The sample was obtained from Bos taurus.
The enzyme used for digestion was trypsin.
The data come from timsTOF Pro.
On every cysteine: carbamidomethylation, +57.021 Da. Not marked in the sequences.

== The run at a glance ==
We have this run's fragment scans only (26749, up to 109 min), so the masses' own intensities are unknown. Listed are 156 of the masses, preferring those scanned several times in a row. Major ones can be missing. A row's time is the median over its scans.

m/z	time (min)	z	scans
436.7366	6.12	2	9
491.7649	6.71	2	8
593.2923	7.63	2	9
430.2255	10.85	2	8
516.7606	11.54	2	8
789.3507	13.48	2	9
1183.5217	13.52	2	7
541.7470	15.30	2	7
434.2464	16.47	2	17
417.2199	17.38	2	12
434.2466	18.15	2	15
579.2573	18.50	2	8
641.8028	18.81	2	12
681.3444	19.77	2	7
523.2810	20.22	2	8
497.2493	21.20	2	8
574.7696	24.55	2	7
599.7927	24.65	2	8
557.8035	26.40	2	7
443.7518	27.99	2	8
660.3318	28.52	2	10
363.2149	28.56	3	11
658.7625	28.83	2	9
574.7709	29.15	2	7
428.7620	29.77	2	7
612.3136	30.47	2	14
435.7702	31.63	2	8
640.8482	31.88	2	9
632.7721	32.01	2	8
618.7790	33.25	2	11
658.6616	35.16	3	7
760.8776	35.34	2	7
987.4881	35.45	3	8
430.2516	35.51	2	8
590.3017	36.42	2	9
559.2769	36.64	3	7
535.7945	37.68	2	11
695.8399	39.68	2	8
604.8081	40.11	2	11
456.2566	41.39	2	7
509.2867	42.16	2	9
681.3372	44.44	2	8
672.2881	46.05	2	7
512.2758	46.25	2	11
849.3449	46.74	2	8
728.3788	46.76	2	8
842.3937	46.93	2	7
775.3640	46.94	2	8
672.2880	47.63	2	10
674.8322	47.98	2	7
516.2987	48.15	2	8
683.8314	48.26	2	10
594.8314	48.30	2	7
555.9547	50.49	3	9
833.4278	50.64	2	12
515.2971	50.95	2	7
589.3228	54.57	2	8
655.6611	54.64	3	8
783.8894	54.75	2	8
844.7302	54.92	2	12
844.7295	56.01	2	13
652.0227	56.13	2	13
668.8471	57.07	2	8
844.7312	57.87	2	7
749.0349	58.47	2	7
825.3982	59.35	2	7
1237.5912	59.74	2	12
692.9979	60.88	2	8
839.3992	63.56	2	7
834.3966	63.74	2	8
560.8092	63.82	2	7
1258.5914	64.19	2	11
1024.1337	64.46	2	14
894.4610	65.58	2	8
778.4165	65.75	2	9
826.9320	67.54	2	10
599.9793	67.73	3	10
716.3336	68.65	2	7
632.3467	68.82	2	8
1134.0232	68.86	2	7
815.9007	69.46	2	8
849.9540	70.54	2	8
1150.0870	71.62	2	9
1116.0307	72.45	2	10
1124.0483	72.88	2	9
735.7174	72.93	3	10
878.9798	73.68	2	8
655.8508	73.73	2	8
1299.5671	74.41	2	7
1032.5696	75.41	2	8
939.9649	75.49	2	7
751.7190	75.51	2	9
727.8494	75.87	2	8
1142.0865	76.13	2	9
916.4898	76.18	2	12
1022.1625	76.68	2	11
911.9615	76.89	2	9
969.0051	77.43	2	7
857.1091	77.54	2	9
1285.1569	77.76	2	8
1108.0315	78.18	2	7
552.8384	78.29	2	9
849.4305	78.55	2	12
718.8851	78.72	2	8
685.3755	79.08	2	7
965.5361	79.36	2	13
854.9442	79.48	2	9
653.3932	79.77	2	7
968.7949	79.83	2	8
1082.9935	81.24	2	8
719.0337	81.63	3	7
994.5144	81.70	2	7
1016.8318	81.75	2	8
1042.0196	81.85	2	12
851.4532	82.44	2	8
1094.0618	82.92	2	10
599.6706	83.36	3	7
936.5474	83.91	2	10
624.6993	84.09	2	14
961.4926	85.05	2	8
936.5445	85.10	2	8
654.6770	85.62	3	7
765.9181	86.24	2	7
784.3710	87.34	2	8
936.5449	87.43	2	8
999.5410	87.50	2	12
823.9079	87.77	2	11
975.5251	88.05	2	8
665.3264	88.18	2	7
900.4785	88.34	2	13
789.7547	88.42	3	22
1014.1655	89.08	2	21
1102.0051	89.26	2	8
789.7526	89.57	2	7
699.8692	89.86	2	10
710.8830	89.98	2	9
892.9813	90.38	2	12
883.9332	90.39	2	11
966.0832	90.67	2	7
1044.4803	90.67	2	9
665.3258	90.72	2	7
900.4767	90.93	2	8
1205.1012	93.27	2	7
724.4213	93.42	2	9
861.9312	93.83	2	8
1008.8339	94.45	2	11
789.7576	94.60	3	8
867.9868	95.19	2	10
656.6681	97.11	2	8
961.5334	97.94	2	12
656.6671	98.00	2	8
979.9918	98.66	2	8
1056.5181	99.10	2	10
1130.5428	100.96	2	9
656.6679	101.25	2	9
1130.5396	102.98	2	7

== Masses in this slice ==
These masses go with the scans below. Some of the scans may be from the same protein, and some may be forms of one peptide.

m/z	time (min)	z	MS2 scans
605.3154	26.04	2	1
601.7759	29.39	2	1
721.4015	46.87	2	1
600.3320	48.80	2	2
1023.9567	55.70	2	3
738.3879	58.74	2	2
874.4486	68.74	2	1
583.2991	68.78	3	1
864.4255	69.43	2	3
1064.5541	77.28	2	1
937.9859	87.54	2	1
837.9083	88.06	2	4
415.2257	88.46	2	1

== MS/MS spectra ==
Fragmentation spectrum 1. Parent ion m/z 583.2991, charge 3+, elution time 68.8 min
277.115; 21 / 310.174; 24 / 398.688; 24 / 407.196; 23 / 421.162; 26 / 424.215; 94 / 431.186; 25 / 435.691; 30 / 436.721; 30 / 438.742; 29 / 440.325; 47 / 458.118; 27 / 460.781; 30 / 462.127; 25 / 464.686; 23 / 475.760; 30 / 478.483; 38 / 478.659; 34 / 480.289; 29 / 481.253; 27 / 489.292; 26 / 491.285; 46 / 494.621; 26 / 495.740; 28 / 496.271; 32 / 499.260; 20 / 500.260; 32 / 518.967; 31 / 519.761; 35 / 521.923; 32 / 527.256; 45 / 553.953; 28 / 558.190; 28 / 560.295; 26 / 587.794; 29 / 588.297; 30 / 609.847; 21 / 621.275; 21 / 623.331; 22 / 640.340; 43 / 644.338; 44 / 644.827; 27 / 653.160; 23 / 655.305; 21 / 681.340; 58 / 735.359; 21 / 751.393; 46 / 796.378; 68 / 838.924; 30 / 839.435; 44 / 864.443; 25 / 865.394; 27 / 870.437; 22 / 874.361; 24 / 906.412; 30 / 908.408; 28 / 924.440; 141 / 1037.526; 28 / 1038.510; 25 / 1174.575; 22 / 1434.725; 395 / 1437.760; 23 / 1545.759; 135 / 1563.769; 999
Top candidate: ALEFLHLQDGSINYK - 0.99
Fragment matches: y2 at 310.174 | y3 at 424.215 | y6 at 681.340 | y7 at 796.378 | y7++ at 398.688 | y8 at 924.440 | y9 at 1037.526 | y10 at 1174.575 | y10++ at 587.794 | y11++ at 644.338 | y12 at 1434.725 | y13 at 1563.769 | y14++ at 838.924 | y3-NH3 at 407.196 | y8-H2O at 906.412 | y13-H2O at 1545.759 | internal-EF at 277.115 | internal-EFLH at 527.256 | y10++ M+1 at 588.297

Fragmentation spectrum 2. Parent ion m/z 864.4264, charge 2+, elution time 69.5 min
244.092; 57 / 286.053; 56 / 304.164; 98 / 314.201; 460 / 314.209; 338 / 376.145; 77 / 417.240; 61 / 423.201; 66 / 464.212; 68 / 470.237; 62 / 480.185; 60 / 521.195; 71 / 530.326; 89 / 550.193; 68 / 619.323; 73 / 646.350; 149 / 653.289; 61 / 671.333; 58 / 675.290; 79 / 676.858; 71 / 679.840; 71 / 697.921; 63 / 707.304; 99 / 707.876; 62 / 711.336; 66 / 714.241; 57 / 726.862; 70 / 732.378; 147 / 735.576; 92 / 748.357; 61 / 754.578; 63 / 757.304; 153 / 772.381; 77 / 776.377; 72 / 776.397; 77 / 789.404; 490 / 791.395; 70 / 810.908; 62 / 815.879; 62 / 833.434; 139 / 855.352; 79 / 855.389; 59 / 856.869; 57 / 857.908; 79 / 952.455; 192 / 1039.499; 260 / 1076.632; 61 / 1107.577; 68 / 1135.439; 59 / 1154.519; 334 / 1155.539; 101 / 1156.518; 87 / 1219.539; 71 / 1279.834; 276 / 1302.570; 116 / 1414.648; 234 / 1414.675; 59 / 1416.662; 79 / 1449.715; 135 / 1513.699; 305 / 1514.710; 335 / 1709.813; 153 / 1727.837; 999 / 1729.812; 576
Top candidate: TIVLM[Oxidation]DSYGSDLLER - 0.99
Fragment matches: y2 at 304.164 | y3 at 417.240 | y4 at 530.326 | y6 at 732.378 | y7 at 789.404 | y8 at 952.455 | y9 at 1039.499 | y10 at 1154.519 | y12 at 1414.648 | y13 at 1513.699 | b3 at 314.209 | b7 at 776.377 | y7-NH3 at 772.381 | y13-CH4SO at 1449.715 | y13-H2O++ at 748.357 | b6-H2O at 671.333 | parent at 1727.837 | y13 M+1 at 1514.710

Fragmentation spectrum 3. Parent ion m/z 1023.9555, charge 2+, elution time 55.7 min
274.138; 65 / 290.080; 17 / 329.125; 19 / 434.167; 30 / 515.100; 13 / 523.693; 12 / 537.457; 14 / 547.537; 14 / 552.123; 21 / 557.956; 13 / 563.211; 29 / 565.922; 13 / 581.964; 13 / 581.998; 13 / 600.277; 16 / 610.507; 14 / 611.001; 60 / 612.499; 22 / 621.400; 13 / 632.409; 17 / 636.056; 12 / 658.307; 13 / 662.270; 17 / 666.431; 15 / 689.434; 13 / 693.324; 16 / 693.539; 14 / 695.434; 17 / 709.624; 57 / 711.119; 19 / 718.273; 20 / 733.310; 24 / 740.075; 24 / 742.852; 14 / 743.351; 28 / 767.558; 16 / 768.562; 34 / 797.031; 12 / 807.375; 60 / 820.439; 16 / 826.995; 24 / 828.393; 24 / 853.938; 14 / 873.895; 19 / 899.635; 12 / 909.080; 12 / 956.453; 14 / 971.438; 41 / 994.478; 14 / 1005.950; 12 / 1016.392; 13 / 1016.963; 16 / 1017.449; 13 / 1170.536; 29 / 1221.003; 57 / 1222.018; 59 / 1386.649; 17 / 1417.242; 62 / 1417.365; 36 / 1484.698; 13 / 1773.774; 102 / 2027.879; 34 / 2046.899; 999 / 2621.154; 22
Top candidate: HPHDIIDDINSGAVECPAS - 0.90
Fragment matches: y3 at 274.138 | y4 at 434.167 | y5 at 563.211 | y6 at 662.270 | y7 at 733.310 | b5 at 600.277 | b7 at 828.393 | b10 at 1170.536 | b13++ at 693.324 | b14 at 1484.698 | b14++ at 742.852 | b15++ at 807.375 | b16 at 1773.774 | b18++ at 971.438 | parent at 2046.899

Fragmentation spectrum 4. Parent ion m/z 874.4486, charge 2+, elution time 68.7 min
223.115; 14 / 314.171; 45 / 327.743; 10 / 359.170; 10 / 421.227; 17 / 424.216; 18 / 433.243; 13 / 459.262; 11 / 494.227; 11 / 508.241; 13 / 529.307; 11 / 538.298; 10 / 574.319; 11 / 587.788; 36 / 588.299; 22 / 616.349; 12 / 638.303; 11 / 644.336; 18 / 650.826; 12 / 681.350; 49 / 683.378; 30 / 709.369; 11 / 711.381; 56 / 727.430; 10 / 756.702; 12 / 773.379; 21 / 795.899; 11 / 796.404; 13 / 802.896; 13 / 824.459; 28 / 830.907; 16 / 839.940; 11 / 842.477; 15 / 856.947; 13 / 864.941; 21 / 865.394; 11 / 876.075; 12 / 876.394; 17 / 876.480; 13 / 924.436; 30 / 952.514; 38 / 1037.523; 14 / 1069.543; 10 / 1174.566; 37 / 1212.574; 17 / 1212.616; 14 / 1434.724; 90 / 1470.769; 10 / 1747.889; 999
The same neutral mass as scan 1, at another charge and at about the same time. Recurring here: scan 1's y3, y6, y8, y9, y10, y10++, y11++ and y12.
Top candidate: ALEFLHLQDGSINYK - 0.99
Fragment matches: y3 at 424.216 | y6 at 681.350 | y8 at 924.436 | y9 at 1037.523 | y10 at 1174.566 | y10++ at 587.788 | y11++ at 644.336 | y12 at 1434.724 | b3 at 314.171 | b5 at 574.319 | b6 at 711.381 | b7 at 824.459 | b8 at 952.514 | y13-H2O++ at 773.379 | a6 at 683.378 | parent at 1747.889

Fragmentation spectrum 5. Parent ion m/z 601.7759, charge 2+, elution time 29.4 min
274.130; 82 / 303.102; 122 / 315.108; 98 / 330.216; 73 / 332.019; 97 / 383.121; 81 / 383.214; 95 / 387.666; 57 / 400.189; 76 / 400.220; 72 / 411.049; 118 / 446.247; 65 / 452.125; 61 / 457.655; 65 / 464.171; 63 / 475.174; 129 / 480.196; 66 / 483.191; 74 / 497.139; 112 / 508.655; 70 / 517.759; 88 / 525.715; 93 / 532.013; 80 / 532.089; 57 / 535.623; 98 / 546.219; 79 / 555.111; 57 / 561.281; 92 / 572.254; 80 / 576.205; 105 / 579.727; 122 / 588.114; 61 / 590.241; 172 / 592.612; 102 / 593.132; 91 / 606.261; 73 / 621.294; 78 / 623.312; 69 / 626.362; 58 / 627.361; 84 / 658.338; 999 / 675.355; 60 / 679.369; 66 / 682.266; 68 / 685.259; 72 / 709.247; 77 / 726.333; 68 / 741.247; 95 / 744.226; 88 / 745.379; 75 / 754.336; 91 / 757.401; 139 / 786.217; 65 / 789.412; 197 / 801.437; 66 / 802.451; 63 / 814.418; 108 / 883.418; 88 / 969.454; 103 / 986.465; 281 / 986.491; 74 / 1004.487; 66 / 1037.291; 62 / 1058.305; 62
Top candidate: SEGDGVPDIADK - 0.90
Fragment matches: y4 at 446.247 | y5 at 561.281 | y6 at 658.338 | y7 at 757.401 | y8 at 814.418 | y10 at 986.491 | y10-NH3 at 969.454

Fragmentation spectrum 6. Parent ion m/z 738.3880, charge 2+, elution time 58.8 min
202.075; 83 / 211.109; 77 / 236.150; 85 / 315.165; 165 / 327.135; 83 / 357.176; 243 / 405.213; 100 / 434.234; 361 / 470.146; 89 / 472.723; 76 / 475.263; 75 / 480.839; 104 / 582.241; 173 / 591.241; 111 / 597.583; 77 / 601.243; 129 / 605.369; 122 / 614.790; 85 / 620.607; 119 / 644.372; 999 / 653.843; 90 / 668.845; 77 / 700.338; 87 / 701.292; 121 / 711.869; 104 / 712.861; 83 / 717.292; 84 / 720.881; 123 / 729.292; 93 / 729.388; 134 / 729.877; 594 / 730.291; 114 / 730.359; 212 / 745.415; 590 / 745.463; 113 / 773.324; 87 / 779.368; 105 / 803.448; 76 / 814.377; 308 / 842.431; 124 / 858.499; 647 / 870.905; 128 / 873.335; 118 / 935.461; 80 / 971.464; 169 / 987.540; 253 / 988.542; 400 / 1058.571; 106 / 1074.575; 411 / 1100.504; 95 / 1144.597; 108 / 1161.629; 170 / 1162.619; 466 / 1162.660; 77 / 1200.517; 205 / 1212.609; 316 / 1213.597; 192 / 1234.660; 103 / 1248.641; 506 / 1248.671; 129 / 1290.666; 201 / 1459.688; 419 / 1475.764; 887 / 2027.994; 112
Top candidate: LNSSSELTPITWK - 0.99
Fragment matches: y3 at 434.234 | y5 at 644.372 | y6 at 745.415 | y7 at 858.499 | y8 at 987.540 | y9 at 1074.575 | y10 at 1161.629 | y11 at 1248.641 | b3 at 315.165 | y10-NH3 at 1144.597 | b2-NH3 at 211.109 | b6-NH3 at 601.243 | b8-H2O at 814.377 | parent-H2O++ at 729.388 | parent-NH3++ at 729.877 | parent at 1475.764

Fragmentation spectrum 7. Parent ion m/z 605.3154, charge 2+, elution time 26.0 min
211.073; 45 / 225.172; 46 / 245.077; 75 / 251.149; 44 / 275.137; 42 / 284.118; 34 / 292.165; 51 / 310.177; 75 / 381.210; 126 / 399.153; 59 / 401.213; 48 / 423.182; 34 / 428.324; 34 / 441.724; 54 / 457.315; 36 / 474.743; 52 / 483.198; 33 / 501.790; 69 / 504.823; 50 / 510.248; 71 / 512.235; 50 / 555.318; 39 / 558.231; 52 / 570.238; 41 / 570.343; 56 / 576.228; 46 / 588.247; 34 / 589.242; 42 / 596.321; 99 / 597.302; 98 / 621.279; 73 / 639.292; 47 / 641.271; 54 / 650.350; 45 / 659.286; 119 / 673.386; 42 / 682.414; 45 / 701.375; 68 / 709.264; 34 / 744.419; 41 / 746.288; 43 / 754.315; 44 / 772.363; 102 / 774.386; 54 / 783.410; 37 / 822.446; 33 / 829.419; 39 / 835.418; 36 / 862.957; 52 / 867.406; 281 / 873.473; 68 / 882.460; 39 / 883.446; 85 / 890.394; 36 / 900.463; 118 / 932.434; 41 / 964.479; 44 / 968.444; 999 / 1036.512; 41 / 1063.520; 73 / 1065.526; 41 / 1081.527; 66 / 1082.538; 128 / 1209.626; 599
Top candidate: KLTLDEEAYK - 0.99
Fragment matches: y2 at 310.177 | y3 at 381.210 | y4 at 510.248 | y5 at 639.292 | y6 at 754.315 | y7 at 867.406 | y8 at 968.444 | y9 at 1081.527 | b7 at 829.419 | b8 at 900.463 | b9 at 1063.520 | y2-H2O at 292.165 | y5-H2O at 621.279 | b8-H2O at 882.460 | b8-NH3 at 883.446 | b8-H2O++ at 441.724 | parent-H2O++ at 596.321 | parent at 1209.626 | internal-DE at 245.077

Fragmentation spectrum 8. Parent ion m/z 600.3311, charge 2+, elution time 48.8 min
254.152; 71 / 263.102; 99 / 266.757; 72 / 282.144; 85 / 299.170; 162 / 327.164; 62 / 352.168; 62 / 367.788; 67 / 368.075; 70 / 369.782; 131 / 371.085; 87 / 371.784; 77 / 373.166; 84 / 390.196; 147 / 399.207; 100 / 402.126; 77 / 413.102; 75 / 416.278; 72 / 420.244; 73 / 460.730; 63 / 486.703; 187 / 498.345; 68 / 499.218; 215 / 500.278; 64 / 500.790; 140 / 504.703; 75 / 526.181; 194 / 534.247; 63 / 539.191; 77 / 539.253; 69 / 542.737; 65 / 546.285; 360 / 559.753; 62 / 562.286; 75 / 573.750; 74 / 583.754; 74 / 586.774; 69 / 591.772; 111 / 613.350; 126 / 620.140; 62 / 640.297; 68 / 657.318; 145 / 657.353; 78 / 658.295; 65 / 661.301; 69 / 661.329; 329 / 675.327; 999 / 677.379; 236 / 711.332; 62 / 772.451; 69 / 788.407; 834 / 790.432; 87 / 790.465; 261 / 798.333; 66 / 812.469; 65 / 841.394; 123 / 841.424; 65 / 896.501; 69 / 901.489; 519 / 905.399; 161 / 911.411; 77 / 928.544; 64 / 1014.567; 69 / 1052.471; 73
Top candidate: ANLLLEGVENK - 0.99
Fragment matches: y3 at 390.196 | y5 at 546.285 | y6 at 675.327 | y7 at 788.407 | y8 at 901.489 | y9 at 1014.567 | b3 at 299.170 | y3-NH3 at 373.166 | y6-H2O at 657.318 | y6-NH3 at 658.295 | b3-NH3 at 282.144

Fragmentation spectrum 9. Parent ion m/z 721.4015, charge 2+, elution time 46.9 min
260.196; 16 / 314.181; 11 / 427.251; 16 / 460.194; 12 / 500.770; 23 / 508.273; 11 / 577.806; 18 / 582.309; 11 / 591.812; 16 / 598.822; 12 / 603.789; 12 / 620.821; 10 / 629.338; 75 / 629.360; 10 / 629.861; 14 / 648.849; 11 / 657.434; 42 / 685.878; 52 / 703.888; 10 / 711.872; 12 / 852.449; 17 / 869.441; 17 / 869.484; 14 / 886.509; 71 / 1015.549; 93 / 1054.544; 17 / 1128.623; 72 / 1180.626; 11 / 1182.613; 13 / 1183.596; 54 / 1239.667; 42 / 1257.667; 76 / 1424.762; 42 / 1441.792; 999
Top candidate: ALELENDRLQLK - 0.99
Fragment matches: y2 at 260.196 | y5 at 657.434 | y7 at 886.509 | y8 at 1015.549 | y8++ at 508.273 | y9 at 1128.623 | y10 at 1257.667 | y10++ at 629.338 | y11++ at 685.878 | b4 at 427.251 | b9 at 1054.544 | b10 at 1182.613 | b10++ at 591.812 | y7-NH3 at 869.484 | y10-H2O at 1239.667 | y10-NH3++ at 620.821 | parent at 1441.792

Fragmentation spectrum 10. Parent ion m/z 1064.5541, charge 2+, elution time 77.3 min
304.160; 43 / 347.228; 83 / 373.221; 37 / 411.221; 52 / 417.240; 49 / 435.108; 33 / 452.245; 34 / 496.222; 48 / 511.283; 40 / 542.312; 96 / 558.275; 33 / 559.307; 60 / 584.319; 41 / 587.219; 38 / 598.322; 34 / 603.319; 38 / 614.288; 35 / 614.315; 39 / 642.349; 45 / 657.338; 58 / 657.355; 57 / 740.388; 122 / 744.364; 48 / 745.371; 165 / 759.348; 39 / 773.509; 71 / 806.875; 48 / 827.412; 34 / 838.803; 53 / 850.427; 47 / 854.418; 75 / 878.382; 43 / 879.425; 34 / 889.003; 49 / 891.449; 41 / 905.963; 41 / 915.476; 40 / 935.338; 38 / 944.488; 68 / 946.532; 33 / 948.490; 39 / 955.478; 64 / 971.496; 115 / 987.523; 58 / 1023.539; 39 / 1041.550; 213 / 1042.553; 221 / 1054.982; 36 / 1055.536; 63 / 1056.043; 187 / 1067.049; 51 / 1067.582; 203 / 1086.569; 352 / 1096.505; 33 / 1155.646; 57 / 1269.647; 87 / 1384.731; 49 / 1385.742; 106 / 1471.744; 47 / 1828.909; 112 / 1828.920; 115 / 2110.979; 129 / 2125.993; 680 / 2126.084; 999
Top candidate: SVIELDSPTVTAEQVAAIER - 0.90
Fragment matches: y2 at 304.160 | y3 at 417.240 | y5 at 559.307 | y8 at 915.476 | y13 at 1384.731 | y14 at 1471.744 | y16++ at 850.427 | y17 at 1828.920 | y18++ at 971.496 | b5 at 542.312 | b6 at 657.338 | b7 at 744.364 | b10 at 1041.550 | y12-H2O at 1269.647 | y17-H2O++ at 905.963 | b4-H2O at 411.221 | b10-H2O at 1023.539 | parent-H2O++ at 1055.536 | parent-NH3++ at 1056.043 | b10 M+1 at 1042.553

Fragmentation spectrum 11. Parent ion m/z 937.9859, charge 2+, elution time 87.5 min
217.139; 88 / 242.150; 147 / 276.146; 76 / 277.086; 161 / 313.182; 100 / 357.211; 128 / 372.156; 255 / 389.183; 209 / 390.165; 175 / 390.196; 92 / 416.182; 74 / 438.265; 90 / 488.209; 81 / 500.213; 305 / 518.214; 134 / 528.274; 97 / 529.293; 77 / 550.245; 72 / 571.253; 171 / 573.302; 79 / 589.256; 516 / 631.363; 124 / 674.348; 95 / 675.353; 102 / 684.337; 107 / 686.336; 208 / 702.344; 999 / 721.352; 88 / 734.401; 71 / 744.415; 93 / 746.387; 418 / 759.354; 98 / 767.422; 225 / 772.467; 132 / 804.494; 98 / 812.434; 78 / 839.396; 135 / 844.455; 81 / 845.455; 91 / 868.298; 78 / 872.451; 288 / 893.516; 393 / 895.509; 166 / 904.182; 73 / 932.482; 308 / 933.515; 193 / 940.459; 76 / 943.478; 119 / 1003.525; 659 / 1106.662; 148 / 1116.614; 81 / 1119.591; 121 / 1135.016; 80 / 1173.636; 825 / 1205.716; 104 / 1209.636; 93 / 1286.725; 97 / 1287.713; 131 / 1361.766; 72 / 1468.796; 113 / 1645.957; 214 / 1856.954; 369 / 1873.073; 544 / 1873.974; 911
Top candidate: EM[Oxidation]LQALGLASVDELIEK - 0.99
Fragment matches: y5 at 631.363 | y6 at 746.387 | y7 at 845.455 | y8 at 932.482 | y9 at 1003.525 | y10 at 1116.614 | y11 at 1173.636 | y12 at 1286.725 | b2 at 277.086 | b3 at 390.165 | b5 at 589.256 | b6 at 702.344 | b7 at 759.354 | b8 at 872.451 | b9 at 943.478 | y14-NH3 at 1468.796 | y14-H2O++ at 734.401 | b3-H2O at 372.156 | b4-H2O at 500.213 | b5-H2O at 571.253 | b6-H2O at 684.337 | a6 at 674.348 | a8 at 844.455 | internal-LQ at 242.150 | internal-LQA at 313.182 | internal-M[Oxidation]LQ at 389.183

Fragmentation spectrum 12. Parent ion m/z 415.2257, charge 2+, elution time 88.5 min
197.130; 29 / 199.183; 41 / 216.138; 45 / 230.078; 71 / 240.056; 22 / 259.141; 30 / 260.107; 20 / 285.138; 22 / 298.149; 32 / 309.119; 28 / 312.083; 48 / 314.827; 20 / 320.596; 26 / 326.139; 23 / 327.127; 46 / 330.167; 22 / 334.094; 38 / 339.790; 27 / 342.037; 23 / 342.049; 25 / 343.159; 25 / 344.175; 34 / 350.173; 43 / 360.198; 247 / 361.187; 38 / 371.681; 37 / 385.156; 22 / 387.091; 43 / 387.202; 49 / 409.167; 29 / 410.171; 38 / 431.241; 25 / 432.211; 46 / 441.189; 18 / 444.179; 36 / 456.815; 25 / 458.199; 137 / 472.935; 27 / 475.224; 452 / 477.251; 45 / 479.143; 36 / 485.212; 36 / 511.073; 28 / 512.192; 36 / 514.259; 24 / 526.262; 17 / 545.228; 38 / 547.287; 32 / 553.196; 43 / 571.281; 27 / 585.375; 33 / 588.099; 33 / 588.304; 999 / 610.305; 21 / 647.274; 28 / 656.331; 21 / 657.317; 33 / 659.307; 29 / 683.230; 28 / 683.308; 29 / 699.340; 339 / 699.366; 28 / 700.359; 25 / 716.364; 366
Top candidate: LQLNEGR - 0.98
Fragment matches: y3 at 361.187 | y4 at 475.224 | y5 at 588.304 | y6 at 716.364 | y4-NH3 at 458.199 | y5-NH3 at 571.281 | y6-NH3 at 699.340 | y6-NH3++ at 350.173

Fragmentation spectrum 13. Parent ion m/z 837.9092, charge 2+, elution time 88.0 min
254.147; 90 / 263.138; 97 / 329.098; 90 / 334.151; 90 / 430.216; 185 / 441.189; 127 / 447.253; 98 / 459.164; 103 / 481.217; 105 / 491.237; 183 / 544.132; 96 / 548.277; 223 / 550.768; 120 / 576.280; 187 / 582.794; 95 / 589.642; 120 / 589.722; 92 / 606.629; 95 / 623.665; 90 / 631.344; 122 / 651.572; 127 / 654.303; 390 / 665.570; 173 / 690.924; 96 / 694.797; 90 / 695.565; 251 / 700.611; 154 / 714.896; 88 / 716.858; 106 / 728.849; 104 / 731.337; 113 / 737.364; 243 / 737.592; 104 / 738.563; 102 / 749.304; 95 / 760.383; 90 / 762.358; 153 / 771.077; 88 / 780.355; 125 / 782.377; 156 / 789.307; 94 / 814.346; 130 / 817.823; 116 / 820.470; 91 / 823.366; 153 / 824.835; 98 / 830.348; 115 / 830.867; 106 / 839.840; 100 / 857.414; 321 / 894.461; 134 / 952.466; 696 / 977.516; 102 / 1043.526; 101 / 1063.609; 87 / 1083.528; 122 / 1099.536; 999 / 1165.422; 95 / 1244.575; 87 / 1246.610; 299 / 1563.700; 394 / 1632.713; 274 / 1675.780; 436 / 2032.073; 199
Top candidate: EIWFFGLQYQDTK - 0.99
Fragment matches: y4 at 491.237 | y5 at 654.303 | y6 at 782.377 | y8 at 952.466 | y9 at 1099.536 | y10 at 1246.610 | y11++ at 716.858 | b4 at 576.280 | b6-H2O at 762.358

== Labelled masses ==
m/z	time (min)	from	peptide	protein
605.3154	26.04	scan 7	KLTLDEEAYK	HTATIP2
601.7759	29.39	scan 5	SEGDGVPDIADK	RIF1
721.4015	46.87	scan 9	ALELENDRLQLK	LMNB2
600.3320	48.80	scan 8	ANLLLEGVENK	ACSL1
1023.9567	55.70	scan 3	HPHDIIDDINSGAVECPAS	RPL12
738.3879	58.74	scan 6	LNSSSELTPITWK	GLDC
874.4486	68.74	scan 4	ALEFLHLQDGSINYK	GPLD1
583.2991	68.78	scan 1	ALEFLHLQDGSINYK	GPLD1
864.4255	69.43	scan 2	TIVLM[Oxidation]DSYGSDLLER	ACSL1
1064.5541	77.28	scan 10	SVIELDSPTVTAEQVAAIER	AARSD1
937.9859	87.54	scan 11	EM[Oxidation]LQALGLASVDELIEK	GLDC
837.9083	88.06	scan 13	EIWFFGLQYQDTK	MSN
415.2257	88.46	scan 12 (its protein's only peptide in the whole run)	LQLNEGR	NLRP1 (rests on one peptide)

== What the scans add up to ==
- Scans 2 and 8: 2 peptides of Long-chain-fatty-acid--CoA ligase (ACSL1, A0AAA9TPD6). These scans cover residues 277-287 and 294-308 of its 769 residues.
- Scans 6 and 11: 2 peptides of glycine dehydrogenase (aminomethyl-transferring) (GLDC, A0AAA9TQS0). These scans cover residues 77-93 and 562-574 of its 1041 residues.